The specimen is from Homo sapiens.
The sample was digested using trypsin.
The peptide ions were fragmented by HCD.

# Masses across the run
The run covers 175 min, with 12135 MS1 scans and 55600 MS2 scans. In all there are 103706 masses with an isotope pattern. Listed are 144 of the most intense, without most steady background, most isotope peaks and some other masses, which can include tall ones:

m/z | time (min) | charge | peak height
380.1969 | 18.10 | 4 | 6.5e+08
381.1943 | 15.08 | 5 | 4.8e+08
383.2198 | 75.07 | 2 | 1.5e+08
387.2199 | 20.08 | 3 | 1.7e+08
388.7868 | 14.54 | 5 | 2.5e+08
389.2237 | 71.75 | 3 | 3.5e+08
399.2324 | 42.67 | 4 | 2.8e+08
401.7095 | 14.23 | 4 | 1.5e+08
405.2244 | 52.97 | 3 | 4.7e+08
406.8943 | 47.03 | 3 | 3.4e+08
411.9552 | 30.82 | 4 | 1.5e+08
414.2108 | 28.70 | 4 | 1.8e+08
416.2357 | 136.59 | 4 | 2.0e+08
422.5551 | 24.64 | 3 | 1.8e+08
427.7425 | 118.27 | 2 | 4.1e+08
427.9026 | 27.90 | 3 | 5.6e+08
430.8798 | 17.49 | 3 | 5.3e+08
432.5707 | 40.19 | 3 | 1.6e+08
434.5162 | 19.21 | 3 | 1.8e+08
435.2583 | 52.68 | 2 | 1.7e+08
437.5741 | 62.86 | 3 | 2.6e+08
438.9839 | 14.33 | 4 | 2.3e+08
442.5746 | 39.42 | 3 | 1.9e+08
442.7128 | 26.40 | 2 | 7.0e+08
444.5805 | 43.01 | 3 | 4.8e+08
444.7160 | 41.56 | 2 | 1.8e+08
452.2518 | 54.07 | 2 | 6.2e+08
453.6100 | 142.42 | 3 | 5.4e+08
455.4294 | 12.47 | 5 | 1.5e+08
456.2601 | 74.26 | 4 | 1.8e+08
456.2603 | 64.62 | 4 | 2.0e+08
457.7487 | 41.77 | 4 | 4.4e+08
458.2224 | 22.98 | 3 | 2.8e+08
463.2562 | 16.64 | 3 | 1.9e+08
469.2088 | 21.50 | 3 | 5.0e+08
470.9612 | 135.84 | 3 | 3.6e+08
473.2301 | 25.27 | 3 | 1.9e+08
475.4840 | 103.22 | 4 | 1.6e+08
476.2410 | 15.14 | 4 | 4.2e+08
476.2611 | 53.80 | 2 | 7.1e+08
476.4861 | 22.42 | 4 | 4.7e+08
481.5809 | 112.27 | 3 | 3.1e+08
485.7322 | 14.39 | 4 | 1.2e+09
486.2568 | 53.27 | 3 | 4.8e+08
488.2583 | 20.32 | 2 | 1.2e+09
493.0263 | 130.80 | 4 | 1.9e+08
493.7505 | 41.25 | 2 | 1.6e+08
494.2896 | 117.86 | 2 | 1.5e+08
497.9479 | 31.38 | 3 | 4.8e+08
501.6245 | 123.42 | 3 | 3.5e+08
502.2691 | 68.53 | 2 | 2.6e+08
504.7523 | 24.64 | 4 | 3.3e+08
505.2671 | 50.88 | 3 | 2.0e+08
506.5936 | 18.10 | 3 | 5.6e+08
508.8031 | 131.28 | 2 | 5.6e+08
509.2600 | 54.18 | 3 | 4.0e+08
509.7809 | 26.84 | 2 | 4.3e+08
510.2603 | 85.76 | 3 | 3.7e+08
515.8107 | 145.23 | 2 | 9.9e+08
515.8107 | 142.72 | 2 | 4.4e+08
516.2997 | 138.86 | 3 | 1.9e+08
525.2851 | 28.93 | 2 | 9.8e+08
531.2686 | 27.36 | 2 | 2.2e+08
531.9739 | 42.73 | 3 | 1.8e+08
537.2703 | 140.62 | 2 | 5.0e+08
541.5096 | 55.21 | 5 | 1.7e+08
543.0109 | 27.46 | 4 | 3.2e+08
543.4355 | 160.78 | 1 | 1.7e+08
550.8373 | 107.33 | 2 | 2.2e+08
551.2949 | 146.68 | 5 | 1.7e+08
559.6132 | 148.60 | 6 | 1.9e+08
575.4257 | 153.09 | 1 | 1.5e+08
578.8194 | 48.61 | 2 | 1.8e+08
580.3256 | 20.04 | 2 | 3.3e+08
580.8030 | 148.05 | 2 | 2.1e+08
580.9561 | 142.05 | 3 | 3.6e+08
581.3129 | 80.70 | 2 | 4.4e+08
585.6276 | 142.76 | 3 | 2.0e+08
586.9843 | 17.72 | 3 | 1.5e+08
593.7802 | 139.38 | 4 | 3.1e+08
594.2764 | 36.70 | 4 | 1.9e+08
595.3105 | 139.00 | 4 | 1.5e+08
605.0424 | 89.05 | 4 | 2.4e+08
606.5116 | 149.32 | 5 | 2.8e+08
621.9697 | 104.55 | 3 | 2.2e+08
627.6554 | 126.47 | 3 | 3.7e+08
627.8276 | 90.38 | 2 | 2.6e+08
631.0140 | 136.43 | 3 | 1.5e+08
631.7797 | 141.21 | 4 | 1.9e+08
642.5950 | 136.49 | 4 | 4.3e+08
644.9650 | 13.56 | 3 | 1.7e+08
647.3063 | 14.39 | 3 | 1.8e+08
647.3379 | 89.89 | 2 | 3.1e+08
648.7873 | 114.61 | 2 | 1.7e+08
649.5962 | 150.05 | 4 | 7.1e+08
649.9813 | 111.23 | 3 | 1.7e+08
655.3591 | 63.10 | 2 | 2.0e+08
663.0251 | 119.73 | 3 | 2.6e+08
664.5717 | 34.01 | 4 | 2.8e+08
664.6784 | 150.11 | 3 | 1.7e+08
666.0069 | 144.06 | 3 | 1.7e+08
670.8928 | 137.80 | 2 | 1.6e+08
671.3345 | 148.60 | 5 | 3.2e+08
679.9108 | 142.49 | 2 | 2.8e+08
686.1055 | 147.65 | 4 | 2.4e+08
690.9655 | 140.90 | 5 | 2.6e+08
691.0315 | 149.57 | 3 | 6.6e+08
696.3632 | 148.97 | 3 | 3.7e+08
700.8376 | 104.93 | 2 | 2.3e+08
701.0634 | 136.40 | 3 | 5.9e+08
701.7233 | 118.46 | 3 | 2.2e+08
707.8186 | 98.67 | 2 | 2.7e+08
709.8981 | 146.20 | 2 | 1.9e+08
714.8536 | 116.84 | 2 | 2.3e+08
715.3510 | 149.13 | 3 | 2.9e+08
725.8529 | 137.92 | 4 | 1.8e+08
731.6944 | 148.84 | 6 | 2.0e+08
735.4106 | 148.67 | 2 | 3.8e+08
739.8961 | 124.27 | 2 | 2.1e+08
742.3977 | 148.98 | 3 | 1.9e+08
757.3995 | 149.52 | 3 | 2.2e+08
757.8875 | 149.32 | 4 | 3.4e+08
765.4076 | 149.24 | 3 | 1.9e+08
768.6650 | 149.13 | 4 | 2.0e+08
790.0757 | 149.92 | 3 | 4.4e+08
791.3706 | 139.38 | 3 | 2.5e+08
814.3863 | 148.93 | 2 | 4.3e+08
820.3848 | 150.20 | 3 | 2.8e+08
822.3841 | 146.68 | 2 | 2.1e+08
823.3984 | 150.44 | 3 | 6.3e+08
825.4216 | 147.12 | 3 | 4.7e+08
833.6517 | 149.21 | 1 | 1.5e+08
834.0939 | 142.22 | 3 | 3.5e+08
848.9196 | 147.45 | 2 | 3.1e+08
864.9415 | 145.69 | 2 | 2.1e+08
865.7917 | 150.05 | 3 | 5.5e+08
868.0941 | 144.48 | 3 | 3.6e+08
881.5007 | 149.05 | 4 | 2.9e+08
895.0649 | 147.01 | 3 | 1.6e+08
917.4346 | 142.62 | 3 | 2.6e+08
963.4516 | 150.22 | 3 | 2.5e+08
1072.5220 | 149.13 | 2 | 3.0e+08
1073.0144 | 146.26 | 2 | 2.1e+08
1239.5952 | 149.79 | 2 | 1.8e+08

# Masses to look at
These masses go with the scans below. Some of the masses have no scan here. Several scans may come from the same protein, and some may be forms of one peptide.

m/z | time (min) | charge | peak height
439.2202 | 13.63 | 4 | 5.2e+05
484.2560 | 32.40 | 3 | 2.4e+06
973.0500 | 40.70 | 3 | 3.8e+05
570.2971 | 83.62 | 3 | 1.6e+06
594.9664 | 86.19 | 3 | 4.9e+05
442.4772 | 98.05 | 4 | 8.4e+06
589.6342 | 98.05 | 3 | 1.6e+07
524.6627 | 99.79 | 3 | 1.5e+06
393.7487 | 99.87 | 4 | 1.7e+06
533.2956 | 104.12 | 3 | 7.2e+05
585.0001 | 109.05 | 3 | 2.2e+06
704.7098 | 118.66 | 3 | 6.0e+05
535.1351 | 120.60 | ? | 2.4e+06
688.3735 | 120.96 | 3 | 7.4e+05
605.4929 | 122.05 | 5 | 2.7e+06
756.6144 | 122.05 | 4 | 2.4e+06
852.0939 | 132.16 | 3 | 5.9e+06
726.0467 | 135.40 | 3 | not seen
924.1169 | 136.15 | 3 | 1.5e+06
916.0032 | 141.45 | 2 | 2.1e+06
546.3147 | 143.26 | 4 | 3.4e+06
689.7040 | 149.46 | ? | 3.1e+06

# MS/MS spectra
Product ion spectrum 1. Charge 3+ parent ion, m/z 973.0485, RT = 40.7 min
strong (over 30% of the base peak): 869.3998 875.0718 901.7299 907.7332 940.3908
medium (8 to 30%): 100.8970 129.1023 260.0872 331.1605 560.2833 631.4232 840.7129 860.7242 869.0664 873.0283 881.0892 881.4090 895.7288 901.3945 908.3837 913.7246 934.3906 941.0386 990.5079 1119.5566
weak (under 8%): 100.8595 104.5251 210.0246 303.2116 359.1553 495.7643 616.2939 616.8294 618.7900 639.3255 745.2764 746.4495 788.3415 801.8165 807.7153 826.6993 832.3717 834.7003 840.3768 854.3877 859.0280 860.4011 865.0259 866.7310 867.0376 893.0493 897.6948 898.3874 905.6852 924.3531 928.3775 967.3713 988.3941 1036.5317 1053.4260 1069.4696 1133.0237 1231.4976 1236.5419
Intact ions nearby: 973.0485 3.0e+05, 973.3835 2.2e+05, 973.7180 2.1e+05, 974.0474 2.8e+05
Annotation: -
Interpretation: none found

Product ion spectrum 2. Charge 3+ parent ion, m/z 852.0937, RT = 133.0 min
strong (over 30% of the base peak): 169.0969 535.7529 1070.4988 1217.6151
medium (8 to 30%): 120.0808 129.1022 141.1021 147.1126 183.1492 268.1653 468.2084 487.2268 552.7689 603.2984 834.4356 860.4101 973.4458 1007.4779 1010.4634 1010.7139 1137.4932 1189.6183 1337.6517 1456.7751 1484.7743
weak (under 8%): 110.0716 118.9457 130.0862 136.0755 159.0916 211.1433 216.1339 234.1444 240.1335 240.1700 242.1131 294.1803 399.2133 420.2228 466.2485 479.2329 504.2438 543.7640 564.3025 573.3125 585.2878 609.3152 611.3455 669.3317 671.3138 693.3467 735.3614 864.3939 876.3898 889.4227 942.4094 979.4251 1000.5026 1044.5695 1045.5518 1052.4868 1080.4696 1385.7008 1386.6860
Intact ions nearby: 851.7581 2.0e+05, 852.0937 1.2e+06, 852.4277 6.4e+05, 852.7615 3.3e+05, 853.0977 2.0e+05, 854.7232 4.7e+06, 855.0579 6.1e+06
Annotation: 147.1126 is y1; 603.2984 is y5; 876.3898 is y8; 973.4458 is y9; 487.2268 is y9²⁺; 1070.4988 is y10; 535.7529 is y10²⁺; 585.2878 is y11²⁺; 1337.6517 is y13; 669.3317 is y13²⁺; 860.4101 is b8; 1007.4779 is b9; 504.2438 is b9²⁺; 552.7689 is b10²⁺; 1217.6151 is b11; 609.3152 is b11²⁺; 1385.7008 is b13; 1484.7743 is b14; 129.1022 is y1-H2O; 130.0862 is y1-NH3; 1052.4868 is y10-H2O; 543.7640 is b10-H2O²⁺; 1189.6183 is a11; 1456.7751 is a14; 141.1021 is int PA-CO; 169.0969 is int PA; 183.1492 is int PI-CO; 211.1433 is int PI; 268.1653 is int PAV; 294.1803 is int VPP; 468.2084 is int PPGTD; 120.0808 is F immonium
Interpretation: LTRESGTDFPIPAVPPGTDPETEK (prob. 0.90)
Source protein: Septin-4 (SEPTIN4, O43236)

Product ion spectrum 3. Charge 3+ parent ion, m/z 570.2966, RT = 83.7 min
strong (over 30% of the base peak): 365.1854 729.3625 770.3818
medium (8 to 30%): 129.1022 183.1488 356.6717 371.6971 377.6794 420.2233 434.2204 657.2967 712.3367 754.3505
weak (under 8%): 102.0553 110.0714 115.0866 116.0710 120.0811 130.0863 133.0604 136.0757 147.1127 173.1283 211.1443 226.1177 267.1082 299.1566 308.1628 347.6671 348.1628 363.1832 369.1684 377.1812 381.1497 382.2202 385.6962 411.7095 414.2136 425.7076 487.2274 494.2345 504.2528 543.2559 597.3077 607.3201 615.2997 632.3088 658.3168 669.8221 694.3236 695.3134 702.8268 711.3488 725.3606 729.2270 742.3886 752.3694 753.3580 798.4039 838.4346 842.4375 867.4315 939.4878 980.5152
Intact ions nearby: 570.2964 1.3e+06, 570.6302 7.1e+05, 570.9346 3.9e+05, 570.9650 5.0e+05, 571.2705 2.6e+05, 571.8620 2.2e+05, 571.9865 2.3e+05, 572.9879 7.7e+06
Annotation: 133.0604 is y1; 504.2528 is y4; 632.3088 is y5; 729.3625 is y6; 365.1854 is y6²⁺; 842.4375 is y7; 939.4878 is y8; 414.2136 is b3; 543.2559 is b4; 657.2967 is b5; 770.3818 is b6; 385.6962 is b6²⁺; 867.4315 is b7; 434.2204 is b7²⁺; 980.5152 is b8; 487.2274 is y4-NH3; 711.3488 is y6-H2O; 712.3367 is y6-NH3; 356.6717 is y6-NH3²⁺; 752.3694 is b6-H2O; 753.3580 is b6-NH3; 377.1812 is b6-NH3²⁺; 425.7076 is b7-NH3²⁺; 742.3886 is a6; 183.1488 is int LP-CO; 211.1443 is int LP; 226.1177 is int PQ; 267.1082 is int HE; 381.1497 is int HEN; 382.2202 is int PQR; 494.2345 is int LHEN; 597.3077 is int PQRNT; 102.0553 is E immonium; 110.0714 is H immonium; 136.0757 is Y immonium
Interpretation: YLHENLPIPQRNTN (prob. 0.99)
Source protein: Delta-1-pyrroline-5-carboxylate synthase (ALDH18A1, P54886)

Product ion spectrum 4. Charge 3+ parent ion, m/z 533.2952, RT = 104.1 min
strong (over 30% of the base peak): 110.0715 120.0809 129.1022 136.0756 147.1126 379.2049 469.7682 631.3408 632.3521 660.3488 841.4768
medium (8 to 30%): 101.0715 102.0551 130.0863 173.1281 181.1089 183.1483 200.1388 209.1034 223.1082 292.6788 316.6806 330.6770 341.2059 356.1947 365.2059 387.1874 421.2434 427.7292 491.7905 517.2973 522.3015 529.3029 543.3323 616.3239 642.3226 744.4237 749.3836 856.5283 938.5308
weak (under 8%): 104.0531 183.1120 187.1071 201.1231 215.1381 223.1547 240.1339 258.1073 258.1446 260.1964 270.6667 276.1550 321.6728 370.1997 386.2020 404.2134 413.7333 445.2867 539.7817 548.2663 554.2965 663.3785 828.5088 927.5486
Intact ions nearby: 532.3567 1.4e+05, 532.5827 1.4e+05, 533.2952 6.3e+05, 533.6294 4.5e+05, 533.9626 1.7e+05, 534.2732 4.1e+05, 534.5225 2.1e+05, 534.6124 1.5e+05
Annotation: 147.1126 is y1; 276.1550 is y2; 404.2134 is y3; 517.2973 is y4; 631.3408 is y5; 744.4237 is y6; 841.4768 is y7; 421.2434 is y7²⁺; 938.5308 is y8; 469.7682 is y8²⁺; 529.3029 is b5; 660.3488 is b6; 330.6770 is b6²⁺; 379.2049 is b7²⁺; 427.7292 is b8²⁺; 129.1022 is y1-H2O; 130.0863 is y1-NH3; 258.1446 is y2-H2O; 386.2020 is y3-H2O; 387.1874 is y3-NH3; 321.6728 is b6-H2O²⁺; 370.1997 is b7-H2O²⁺; 632.3521 is a6; 258.1073 is int QE; 356.1947 is int NLQ; 663.3785 is int PPINLQ; 101.0715 is Q immonium; 102.0551 is E immonium; 104.0531 is M immonium
Interpretation: TGLRTMPPINLQEK (prob. 0.99)
Source protein: Enhancer of mRNA-decapping protein 4 (EDC4, Q6P2E9)

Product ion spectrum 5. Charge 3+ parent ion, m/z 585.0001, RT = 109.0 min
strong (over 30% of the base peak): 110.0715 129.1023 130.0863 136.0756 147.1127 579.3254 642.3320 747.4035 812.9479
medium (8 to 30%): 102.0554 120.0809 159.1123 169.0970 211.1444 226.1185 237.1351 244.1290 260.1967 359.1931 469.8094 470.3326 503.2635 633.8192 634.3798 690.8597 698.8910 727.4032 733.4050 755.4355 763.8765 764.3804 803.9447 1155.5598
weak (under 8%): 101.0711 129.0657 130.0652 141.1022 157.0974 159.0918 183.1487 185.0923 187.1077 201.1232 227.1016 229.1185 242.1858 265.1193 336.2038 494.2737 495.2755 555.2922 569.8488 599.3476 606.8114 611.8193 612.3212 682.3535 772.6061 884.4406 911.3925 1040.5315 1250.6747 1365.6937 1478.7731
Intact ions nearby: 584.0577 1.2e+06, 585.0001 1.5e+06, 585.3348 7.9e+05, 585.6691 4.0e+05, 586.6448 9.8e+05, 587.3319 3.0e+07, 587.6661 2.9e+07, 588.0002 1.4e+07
Annotation: 147.1127 is y1; 260.1967 is y2; 470.3326 is y4; 469.8094 is y9²⁺; 569.8488 is y11²⁺; 698.8910 is y13²⁺; 755.4355 is y14²⁺; 812.9479 is y15²⁺; 244.1290 is b2; 606.8114 is b11²⁺; 642.3320 is b12²⁺; 690.8597 is b13²⁺; 747.4035 is b14²⁺; 803.9447 is b15²⁺; 129.1023 is y1-H2O; 130.0863 is y1-NH3; 242.1858 is y2-H2O; 226.1185 is b2-H2O; 227.1016 is b2-NH3; 633.8192 is b12-NH3²⁺; 579.3254 is parent-NH3³⁺; 141.1022 is int AP-CO; 169.0970 is int AP; 183.1487 is int PL-CO; 201.1232 is int DL-CO; 211.1444 is int PL; 229.1185 is int DL; 102.0554 is E immonium
Interpretation: KDLEEAEGRLAAPLLK (prob. 0.99)
Source protein: Delta-1-pyrroline-5-carboxylate synthase (ALDH18A1, P54886)

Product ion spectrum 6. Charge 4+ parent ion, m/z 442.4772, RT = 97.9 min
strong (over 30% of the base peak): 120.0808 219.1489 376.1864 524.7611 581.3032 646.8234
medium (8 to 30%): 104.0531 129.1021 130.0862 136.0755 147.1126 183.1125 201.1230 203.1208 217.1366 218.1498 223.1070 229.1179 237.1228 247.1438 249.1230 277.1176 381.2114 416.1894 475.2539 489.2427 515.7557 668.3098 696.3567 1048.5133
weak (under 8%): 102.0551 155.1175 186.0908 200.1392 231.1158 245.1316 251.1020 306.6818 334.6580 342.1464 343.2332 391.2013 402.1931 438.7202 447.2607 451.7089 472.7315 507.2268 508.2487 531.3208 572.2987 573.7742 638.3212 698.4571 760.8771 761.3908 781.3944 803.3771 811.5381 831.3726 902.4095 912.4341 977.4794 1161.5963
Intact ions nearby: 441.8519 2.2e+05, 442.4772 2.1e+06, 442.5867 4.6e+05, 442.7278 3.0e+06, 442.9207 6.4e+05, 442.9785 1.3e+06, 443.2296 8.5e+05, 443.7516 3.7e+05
Annotation: 147.1126 is y1; 218.1498 is y2; 381.2114 is y3; 438.7202 is y7²⁺; 977.4794 is y8; 489.2427 is y8²⁺; 1048.5133 is y9; 524.7611 is y9²⁺; 1161.5963 is y10; 581.3032 is y10²⁺; 646.8234 is y11²⁺; 696.3567 is y12²⁺; 760.8771 is y13²⁺; 247.1438 is b2; 376.1864 is b3; 475.2539 is b4; 129.1021 is y1-H2O; 130.0862 is y1-NH3; 200.1392 is y2-H2O; 201.1230 is y2-NH3; 515.7557 is y9-H2O²⁺; 572.2987 is y10-H2O²⁺; 219.1489 is a2; 447.2607 is a4; 203.1208 is int VM-CO; 217.1366 is int ML-CO; 229.1179 is int EV; 231.1158 is int VM; 245.1316 is int ML; 249.1230 is int FE-CO; 277.1176 is int FE; 507.2268 is int FEVM; 102.0551 is E immonium; 104.0531 is M immonium; 120.0808 is F immonium; 136.0755 is Y immonium
Interpretation: VFEVMLATDRSHYAK (prob. 0.99)
Source protein: Protein-L-isoaspartate(D-aspartate) O-methyltransferase (PCMT1, P22061)

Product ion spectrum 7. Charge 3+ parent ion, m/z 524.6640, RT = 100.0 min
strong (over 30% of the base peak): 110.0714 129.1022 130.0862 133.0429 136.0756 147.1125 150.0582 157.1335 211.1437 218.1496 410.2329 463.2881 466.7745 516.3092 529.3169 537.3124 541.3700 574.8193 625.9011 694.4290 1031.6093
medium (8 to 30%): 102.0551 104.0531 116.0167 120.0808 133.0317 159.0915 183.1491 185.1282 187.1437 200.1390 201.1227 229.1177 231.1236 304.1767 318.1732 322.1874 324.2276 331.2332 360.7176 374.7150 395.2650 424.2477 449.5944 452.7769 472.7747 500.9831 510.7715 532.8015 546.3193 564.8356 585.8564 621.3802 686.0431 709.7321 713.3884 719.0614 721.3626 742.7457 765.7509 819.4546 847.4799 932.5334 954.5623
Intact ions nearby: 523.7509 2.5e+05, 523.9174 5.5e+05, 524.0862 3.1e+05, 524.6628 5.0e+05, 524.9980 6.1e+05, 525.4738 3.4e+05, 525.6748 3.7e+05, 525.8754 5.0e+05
Annotation: 147.1125 is y1; 218.1496 is y2; 331.2332 is y3; 541.3700 is y5; 625.9011 is y11²⁺; 694.4290 is y12²⁺; 463.2881 is y12³⁺; 500.9831 is y13³⁺; 185.1282 is b2; 322.1874 is b3; 819.4546 is b7; 410.2329 is b7²⁺; 932.5334 is b8; 466.7745 is b8²⁺; 1031.6093 is b9; 516.3092 is b9²⁺; 564.8356 is b10²⁺; 621.3802 is b11²⁺; 129.1022 is y1-H2O; 130.0862 is y1-NH3; 200.1390 is y2-H2O; 201.1227 is y2-NH3; 304.1767 is b3-H2O; 157.1335 is a2; 183.1491 is int PI-CO; 211.1437 is int PI; 324.2276 is int PIL; 395.2650 is int PILA; 110.0714 is H immonium
Interpretation: ALHQRVNIVPILAK (prob. 0.99)
Source protein: Septin-4 (SEPTIN4, O43236)

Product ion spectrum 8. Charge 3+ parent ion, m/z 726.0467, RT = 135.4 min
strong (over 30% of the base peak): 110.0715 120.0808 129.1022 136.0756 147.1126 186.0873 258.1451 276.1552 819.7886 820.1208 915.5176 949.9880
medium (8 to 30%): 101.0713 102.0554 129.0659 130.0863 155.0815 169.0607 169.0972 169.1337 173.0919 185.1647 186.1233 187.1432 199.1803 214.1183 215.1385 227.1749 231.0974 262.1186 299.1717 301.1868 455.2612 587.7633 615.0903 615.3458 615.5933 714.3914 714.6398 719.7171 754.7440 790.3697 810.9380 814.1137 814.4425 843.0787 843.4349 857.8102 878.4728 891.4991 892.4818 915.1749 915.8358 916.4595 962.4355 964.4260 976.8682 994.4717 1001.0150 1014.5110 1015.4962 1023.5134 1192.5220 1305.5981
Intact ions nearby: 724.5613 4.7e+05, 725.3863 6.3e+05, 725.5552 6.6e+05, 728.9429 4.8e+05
Annotation: -
Interpretation: not identified

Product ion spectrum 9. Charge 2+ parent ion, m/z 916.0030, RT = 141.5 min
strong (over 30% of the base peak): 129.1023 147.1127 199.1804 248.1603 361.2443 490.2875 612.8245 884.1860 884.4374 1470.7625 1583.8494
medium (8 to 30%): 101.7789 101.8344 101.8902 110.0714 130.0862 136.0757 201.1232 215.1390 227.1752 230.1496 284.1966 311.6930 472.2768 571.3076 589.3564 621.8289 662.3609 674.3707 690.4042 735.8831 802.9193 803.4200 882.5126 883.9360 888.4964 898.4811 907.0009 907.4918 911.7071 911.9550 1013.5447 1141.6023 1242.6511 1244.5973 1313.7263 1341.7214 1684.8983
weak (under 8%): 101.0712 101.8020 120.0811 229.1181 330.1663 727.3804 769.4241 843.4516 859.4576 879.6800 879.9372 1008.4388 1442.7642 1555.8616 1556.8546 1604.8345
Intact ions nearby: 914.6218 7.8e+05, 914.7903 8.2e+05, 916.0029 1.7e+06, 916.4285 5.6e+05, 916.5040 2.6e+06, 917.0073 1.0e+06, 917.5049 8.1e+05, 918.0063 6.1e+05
Annotation: 147.1127 is y1; 248.1603 is y2; 361.2443 is y3; 490.2875 is y4; 589.3564 is y5; 690.4042 is y6; 674.3707 is y11²⁺; 1604.8345 is y14; 802.9193 is y14²⁺; 859.4576 is y15²⁺; 227.1752 is b2; 284.1966 is b3; 769.4241 is b7; 882.5126 is b8; 1013.5447 is b9; 1141.6023 is b10; 571.3076 is b10²⁺; 1242.6511 is b11; 621.8289 is b11²⁺; 1341.7214 is b12; 1470.7625 is b13; 735.8831 is b13²⁺; 1583.8494 is b14; 1684.8983 is b15; 129.1023 is y1-H2O; 130.0862 is y1-NH3; 230.1496 is y2-H2O; 472.2768 is y4-H2O; 612.8245 is b11-H2O²⁺; 662.3609 is b12-H2O²⁺; 199.1804 is a2; 1313.7263 is a12; 1442.7642 is a13; 1555.8616 is a14; 907.0009 is parent-H2O²⁺; 907.4918 is parent-NH3²⁺; 201.1232 is int TV; 215.1390 is int IT; 229.1181 is int VE; 330.1663 is int TVE; 101.0712 is Q immonium; 803.4200 is y14²⁺ M+1; 1556.8546 is a14 M+1
Interpretation: LLGAEERIMQTVEITK (prob. 0.99)
Source protein: Septin-4 (SEPTIN4, O43236)

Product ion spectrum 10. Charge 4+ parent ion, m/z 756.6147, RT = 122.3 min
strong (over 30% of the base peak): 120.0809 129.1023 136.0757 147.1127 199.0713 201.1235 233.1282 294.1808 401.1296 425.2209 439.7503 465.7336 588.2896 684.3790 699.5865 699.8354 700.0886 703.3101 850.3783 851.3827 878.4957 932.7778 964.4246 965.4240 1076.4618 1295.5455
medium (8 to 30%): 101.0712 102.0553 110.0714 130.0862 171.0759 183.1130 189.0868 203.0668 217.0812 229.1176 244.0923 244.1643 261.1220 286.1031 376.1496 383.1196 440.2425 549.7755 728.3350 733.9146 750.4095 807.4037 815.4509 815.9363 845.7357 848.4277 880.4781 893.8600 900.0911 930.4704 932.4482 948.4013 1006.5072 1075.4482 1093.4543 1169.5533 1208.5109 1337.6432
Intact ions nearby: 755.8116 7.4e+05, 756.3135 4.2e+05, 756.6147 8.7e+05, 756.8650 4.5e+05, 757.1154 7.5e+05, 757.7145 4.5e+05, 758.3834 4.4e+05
Annotation: 147.1127 is y1; 878.4957 is y7; 439.7503 is y7²⁺; 684.3790 is y12²⁺; 733.9146 is y13²⁺; 815.4509 is y14²⁺; 807.4037 is y21³⁺; 845.7357 is y22³⁺; 900.0911 is y23³⁺; 932.4482 is y24³⁺; 699.5865 is y24⁴⁺; 229.1176 is b2; 129.1023 is y1-H2O; 130.0862 is y1-NH3; 201.1235 is a2; 376.1496 is int DPY; 101.0712 is Q immonium; 102.0553 is E immonium; 110.0714 is H immonium; 120.0809 is F immonium; 136.0757 is Y immonium; 699.8354 is y24⁴⁺ M+1; 700.0886 is y24⁴⁺ M+2; 932.7778 is y24³⁺ M+1
Interpretation: LDPYDSSEDDKEYVGFATLPNQVHRK (prob. 0.90)
Source protein: Septin-4 (SEPTIN4, O43236)

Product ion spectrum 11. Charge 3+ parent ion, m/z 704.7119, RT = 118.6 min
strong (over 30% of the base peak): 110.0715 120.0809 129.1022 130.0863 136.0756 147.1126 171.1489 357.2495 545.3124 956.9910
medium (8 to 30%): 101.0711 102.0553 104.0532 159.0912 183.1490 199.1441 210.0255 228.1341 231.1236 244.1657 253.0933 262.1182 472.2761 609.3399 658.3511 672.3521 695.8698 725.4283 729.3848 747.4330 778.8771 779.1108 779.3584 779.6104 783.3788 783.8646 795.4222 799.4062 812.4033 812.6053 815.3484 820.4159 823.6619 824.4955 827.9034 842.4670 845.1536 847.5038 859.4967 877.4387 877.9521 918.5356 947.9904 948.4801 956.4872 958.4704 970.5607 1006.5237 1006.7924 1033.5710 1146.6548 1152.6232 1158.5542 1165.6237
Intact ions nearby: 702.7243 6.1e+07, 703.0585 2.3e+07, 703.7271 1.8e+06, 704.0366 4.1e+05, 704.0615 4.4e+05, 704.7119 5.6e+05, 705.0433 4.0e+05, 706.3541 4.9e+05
Annotation: 147.1126 is y1; 357.2495 is y3; 472.2761 is y4; 609.3399 is y5; 795.4222 is y6; 958.4704 is y7; 1158.5542 is y9; 956.4872 is y15²⁺; 199.1441 is b2; 725.4283 is b6; 824.4955 is b7; 1152.6232 is b10; 658.3511 is b11²⁺; 877.4387 is b14²⁺; 129.1022 is y1-H2O; 130.0863 is y1-NH3; 171.1489 is a2; 101.0711 is Q immonium; 102.0553 is E immonium; 110.0715 is H immonium; 136.0756 is Y immonium; 159.0912 is W immonium; 956.9910 is y15²⁺ M+1
Interpretation: VVQERLVQAEYWHDPIK isolated at M+2 (prob. 0.99)
Source protein: Palmitoyl-protein thioesterase 1 (PPT1, P50897)

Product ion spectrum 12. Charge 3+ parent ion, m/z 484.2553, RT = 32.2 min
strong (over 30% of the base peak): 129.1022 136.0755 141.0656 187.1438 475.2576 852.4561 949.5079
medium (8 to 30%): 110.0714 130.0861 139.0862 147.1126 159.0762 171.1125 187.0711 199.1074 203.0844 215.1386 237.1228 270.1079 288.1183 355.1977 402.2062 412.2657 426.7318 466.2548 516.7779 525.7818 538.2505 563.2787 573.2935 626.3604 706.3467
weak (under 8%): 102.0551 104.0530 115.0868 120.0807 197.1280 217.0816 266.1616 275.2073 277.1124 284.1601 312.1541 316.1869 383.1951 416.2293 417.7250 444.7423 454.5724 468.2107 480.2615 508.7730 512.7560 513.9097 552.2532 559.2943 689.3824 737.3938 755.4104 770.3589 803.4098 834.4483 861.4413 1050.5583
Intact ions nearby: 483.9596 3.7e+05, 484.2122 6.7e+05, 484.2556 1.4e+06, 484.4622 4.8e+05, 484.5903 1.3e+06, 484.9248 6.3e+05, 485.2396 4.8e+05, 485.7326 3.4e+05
Annotation: 147.1126 is y1; 275.2073 is y2; 412.2657 is y3; 626.3604 is y5; 755.4104 is y6; 852.4561 is y7; 426.7318 is y7²⁺; 949.5079 is y8; 475.2576 is y8²⁺; 1050.5583 is y9; 525.7818 is y9²⁺; 187.0711 is b2; 288.1183 is b3; 129.1022 is y1-H2O; 130.0861 is y1-NH3; 737.3938 is y6-H2O; 834.4483 is y7-H2O; 417.7250 is y7-H2O²⁺; 466.2548 is y8-H2O²⁺; 516.7779 is y9-H2O²⁺; 270.1079 is b3-H2O; 383.1951 is b4-H2O; 159.0762 is a2; 171.1125 is int TP-CO; 187.1438 is int TL-CO; 197.1280 is int TL-H2O; 199.1074 is int TP; 215.1386 is int TL; 217.0816 is int DT; 266.1616 is int HK; 316.1869 is int TLT; 538.2505 is int PPEVD; 706.3467 is int PEVDHK; 102.0551 is E immonium; 110.0714 is H immonium
Interpretation: ADTLTPPEVDHKK (prob. 0.99)
Source protein: Septin-4 (SEPTIN4, O43236)

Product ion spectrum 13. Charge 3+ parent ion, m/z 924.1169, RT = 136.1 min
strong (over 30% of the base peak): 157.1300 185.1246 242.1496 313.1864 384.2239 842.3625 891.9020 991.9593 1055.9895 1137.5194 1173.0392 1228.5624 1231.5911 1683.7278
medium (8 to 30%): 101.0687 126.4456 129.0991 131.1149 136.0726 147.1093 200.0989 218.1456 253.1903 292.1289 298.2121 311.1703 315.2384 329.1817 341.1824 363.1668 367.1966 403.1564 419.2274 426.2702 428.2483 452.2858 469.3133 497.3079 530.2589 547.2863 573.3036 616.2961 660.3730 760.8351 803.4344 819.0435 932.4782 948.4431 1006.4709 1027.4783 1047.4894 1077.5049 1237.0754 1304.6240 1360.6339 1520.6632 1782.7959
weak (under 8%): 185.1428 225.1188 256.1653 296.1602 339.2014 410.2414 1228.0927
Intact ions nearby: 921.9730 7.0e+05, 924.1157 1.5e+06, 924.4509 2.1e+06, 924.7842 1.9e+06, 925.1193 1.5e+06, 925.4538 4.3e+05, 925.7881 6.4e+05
Annotation: 803.4344 is y7; 932.4782 is y8; 1231.5911 is y11; 616.2961 is y11²⁺; 1360.6339 is y12; 1520.6632 is y13; 760.8351 is y13²⁺; 1683.7278 is y14; 842.3625 is y14²⁺; 1782.7959 is y15; 891.9020 is y15²⁺; 948.4431 is y16²⁺; 991.9593 is y17²⁺; 1027.4783 is y18²⁺; 1055.9895 is y19²⁺; 1137.5194 is y20²⁺; 1173.0392 is y21²⁺; 1237.0754 is y22²⁺; 298.2121 is b3; 426.2702 is b4; 497.3079 is b5; 660.3730 is b6; 1228.5624 is y22-NH3²⁺; 469.3133 is a5; 242.1496 is int IQ; 292.1289 is int AYG; 313.1864 is int AIQ; 329.1817 is int GASI; 363.1668 is int QAY; 384.2239 is int AIQA
Interpretation: LAIQAYGASIVYC(cam)EPSDESRENVAK (prob. 0.99)
Source protein: Serine racemase (SRR, Q9GZT4)

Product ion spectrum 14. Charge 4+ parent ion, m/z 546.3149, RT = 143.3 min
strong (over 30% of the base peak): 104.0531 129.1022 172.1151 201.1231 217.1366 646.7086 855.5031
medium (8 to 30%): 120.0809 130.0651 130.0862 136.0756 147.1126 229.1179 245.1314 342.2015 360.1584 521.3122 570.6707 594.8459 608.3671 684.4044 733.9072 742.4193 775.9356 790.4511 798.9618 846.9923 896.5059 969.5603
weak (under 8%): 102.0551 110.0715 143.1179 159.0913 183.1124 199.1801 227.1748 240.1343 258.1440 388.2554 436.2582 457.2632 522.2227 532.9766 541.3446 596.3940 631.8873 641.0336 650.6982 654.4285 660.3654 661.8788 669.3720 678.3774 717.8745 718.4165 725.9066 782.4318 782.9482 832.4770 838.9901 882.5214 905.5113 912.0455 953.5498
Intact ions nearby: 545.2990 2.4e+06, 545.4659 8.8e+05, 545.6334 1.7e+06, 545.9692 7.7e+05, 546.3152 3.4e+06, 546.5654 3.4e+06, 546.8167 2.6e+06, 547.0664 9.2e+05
Annotation: 147.1126 is y1; 388.2554 is y3; 742.4193 is y13²⁺; 798.9618 is y14²⁺; 532.9766 is y14³⁺; 855.5031 is y15²⁺; 570.6707 is y15³⁺; 912.0455 is y16²⁺; 608.3671 is y16³⁺; 969.5603 is y17²⁺; 646.7086 is y17³⁺; 684.4044 is y18³⁺; 245.1314 is b2; 360.1584 is b3; 129.1022 is y1-H2O; 130.0862 is y1-NH3; 258.1440 is y2-NH3; 733.9072 is y13-NH3²⁺; 790.4511 is y14-NH3²⁺; 846.9923 is y15-NH3²⁺; 217.1366 is a2; 199.1801 is int LI-CO; 201.1231 is int ID-CO; 227.1748 is int LI; 229.1179 is int ID; 342.2015 is int IDL; 104.0531 is M immonium
Interpretation: MIDLIIPRGSSQLVRDIQK (prob. 0.90)
Source protein: Delta-1-pyrroline-5-carboxylate synthase (ALDH18A1, P54886)

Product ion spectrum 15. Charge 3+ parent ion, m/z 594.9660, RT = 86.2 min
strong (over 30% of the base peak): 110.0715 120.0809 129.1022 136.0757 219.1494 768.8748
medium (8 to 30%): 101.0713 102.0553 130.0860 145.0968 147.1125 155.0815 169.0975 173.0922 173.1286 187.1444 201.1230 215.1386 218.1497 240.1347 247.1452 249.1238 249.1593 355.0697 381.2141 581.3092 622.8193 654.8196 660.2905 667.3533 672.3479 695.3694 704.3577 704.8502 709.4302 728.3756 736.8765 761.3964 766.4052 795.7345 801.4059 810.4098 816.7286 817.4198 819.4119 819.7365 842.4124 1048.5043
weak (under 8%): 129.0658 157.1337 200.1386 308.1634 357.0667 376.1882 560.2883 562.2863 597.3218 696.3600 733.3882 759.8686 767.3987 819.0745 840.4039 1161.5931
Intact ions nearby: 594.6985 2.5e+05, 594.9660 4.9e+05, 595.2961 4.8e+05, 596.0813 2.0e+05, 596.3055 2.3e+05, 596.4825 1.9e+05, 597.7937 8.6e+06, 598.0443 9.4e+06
Compared with scan 6, this peptide measures about 16.00 Da heavier. Recurring here: scan 6's b2, b3, y1, y2, y3, y9, y10 and y10²⁺. Moved by the same mass, divided by the ion's charge: that scan's y11²⁺ to 654.8196, y12²⁺ to 704.3577, y13²⁺ to 768.8748.
Annotation: 147.1125 is y1; 218.1497 is y2; 381.2141 is y3; 761.3964 is y6; 1048.5043 is y9; 1161.5931 is y10; 581.3092 is y10²⁺; 654.8196 is y11²⁺; 704.3577 is y12²⁺; 768.8748 is y13²⁺; 842.4124 is y14²⁺; 247.1452 is b2; 376.1882 is b3; 129.1022 is y1-H2O; 130.0860 is y1-NH3; 200.1386 is y2-H2O; 201.1230 is y2-NH3; 622.8193 is y11-CH4SO²⁺; 736.8765 is y13-CH4SO²⁺; 759.8686 is y13-H2O²⁺; 810.4098 is y14-CH4SO²⁺; 219.1494 is a2; 145.0968 is int AT-CO; 155.0815 is int AT-H2O; 173.0922 is int AT; 102.0553 is E immonium; 110.0715 is H immonium; 120.0809 is F immonium; 136.0757 is Y immonium
Interpretation: VFEVM(ox)LATDRSHYAK (prob. 0.99)
Source protein: Protein-L-isoaspartate(D-aspartate) O-methyltransferase (PCMT1, P22061)

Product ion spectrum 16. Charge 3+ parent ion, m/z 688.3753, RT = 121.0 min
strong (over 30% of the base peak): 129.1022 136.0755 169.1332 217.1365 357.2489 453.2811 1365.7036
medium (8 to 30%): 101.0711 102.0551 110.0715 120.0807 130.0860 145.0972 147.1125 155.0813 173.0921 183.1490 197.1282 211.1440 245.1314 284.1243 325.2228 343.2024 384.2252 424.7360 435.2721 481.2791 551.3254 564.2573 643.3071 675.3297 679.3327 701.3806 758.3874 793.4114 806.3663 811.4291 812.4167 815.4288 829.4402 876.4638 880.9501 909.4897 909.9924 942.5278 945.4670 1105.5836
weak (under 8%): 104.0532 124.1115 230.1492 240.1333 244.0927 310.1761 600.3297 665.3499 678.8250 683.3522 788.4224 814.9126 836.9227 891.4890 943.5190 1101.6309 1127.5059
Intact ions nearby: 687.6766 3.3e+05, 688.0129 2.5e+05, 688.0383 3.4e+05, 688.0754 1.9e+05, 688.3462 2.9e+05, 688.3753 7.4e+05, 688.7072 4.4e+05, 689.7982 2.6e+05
Annotation: 147.1125 is y1; 357.2489 is y3; 600.3297 is y5; 701.3806 is y6; 829.4402 is y7; 942.5278 is y8; 1105.5836 is y9; 1365.7036 is y11; 683.3522 is y11²⁺; 811.4291 is y13²⁺; 909.4897 is y15²⁺; 245.1314 is b2; 129.1022 is y1-H2O; 130.0860 is y1-NH3; 812.4167 is y7-NH3; 217.1365 is a2; 325.2228 is int PVK; 453.2811 is int PVKQ; 101.0711 is Q immonium; 104.0532 is M immonium; 136.0755 is Y immonium; 909.9924 is y15²⁺ M+1
Interpretation: IMPVKQPYYLQTQDPIK isolated at M+1 (prob. 0.99)
Source protein: Nonsense-mediated mRNA decay factor SMG7 (SMG7, Q92540)

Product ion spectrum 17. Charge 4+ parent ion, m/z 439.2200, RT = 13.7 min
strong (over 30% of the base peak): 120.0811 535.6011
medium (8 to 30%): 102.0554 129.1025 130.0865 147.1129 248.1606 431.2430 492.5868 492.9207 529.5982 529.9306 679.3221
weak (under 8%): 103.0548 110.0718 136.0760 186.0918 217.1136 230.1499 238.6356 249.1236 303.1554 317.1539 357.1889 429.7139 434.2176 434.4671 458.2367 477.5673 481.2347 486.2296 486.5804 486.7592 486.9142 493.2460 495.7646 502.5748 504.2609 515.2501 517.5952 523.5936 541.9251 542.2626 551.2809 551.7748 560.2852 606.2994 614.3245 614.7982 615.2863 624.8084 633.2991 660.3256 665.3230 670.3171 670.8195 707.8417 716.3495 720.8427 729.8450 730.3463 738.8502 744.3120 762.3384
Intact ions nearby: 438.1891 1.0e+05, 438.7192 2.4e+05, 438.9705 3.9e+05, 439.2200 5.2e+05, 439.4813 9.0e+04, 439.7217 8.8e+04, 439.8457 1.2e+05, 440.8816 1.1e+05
Annotation: 147.1129 is y1; 504.2609 is y4; 633.2991 is y5; 317.1539 is y5²⁺; 129.1025 is y1-H2O; 130.0865 is y1-NH3; 615.2863 is y5-H2O; 716.3495 is y6-H2O; 434.2176 is parent-H2O⁴⁺; 434.4671 is parent-NH3⁴⁺; 102.0554 is E immonium; 120.0811 is F immonium
Interpretation: DLVDDIFTVTEDEIK isolated at M+2 (prob. 0.25); else SWAPNLYELDSDLTK isolated at M+2 (prob. 0.10)
Different peptides fit this precursor.
Source protein: Serine racemase (SRR, Q9GZT4), if the peptide is right

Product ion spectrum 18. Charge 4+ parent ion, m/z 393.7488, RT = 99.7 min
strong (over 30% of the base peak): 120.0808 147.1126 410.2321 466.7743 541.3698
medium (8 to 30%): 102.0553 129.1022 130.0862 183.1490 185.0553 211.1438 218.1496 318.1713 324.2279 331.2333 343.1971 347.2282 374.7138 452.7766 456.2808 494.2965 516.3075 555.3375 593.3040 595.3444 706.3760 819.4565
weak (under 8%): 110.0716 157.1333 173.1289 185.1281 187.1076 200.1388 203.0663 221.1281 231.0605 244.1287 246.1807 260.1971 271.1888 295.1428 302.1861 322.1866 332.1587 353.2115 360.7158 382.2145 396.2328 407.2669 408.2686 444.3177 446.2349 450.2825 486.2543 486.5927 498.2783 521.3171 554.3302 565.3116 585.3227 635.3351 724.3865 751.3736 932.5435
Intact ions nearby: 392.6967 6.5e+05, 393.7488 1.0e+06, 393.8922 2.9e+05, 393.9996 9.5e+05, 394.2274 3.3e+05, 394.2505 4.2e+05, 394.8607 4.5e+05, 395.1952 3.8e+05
The same neutral mass as scan 7, at another charge and at about the same time. Shared peaks include that scan's b7²⁺, b8, b8²⁺, b9²⁺, y1, y2, y3 and y5.
Annotation: 147.1126 is y1; 218.1496 is y2; 331.2333 is y3; 444.3177 is y4; 541.3698 is y5; 271.1888 is y5²⁺; 185.1281 is b2; 322.1866 is b3; 353.2115 is b6²⁺; 819.4565 is b7; 410.2321 is b7²⁺; 932.5435 is b8; 466.7743 is b8²⁺; 516.3075 is b9²⁺; 129.1022 is y1-H2O; 130.0862 is y1-NH3; 200.1388 is y2-H2O; 157.1333 is a2; 183.1490 is int PI-CO; 211.1438 is int PI; 324.2279 is int PIL; 498.2783 is int QRVN; 110.0716 is H immonium
Interpretation: ALHQRVNIVPILAK (prob. 0.99)
Source protein: Septin-4 (SEPTIN4, O43236)
Probably mixed in: KDVLETFTVK (3+), giving 244.1287 is b2; 246.1807 is y2; 343.1971 is b3; 347.2282 is y3; 456.2808 is b4; 494.2965 is y4; 585.3227 is b5; 595.3444 is y5; 724.3865 is y6

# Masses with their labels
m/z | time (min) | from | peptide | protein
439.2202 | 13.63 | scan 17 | DLVDDIFTVTEDEIK isolated at M+2 (only a guess) | SRR, if the peptide is right
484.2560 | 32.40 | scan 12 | ADTLTPPEVDHKK | SEPTIN4
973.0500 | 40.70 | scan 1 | unlabelled | -
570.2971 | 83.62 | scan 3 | YLHENLPIPQRNTN | ALDH18A1
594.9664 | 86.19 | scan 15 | VFEVM(ox)LATDRSHYAK | PCMT1
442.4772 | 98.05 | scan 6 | VFEVMLATDRSHYAK | PCMT1
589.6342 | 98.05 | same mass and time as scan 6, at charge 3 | VFEVMLATDRSHYAK | PCMT1
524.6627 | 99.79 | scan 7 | ALHQRVNIVPILAK | SEPTIN4
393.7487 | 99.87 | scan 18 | ALHQRVNIVPILAK | SEPTIN4
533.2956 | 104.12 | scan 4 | TGLRTMPPINLQEK | EDC4
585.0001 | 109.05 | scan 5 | KDLEEAEGRLAAPLLK | ALDH18A1
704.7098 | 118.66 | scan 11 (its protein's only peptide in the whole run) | VVQERLVQAEYWHDPIK isolated at M+2 | PPT1 (rests on one peptide)
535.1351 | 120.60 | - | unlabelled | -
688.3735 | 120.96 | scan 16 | IMPVKQPYYLQTQDPIK isolated at M+1 | SMG7
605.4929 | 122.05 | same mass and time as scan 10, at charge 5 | LDPYDSSEDDKEYVGFATLPNQVHRK | SEPTIN4
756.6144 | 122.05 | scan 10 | LDPYDSSEDDKEYVGFATLPNQVHRK | SEPTIN4
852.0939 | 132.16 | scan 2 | LTRESGTDFPIPAVPPGTDPETEK | SEPTIN4
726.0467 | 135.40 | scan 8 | unlabelled | -
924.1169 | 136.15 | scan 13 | LAIQAYGASIVYC(cam)EPSDESRENVAK | SRR
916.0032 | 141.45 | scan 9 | LLGAEERIMQTVEITK | SEPTIN4
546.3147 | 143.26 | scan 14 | MIDLIIPRGSSQLVRDIQK | ALDH18A1
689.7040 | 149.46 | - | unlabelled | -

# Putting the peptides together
- Scans 2, 7, 9, 10, 12 and 18: 5 peptides of Septin-4 (SEPTIN4, O43236). These scans cover residues 112-137, 175-190, 277-303 and 428-451 of its 478 residues.
- Scans 3, 5 and 14: 3 peptides of Delta-1-pyrroline-5-carboxylate synthase (ALDH18A1, P54886). These scans cover residues 409-424, 551-569 and 782-795 of its 795 residues.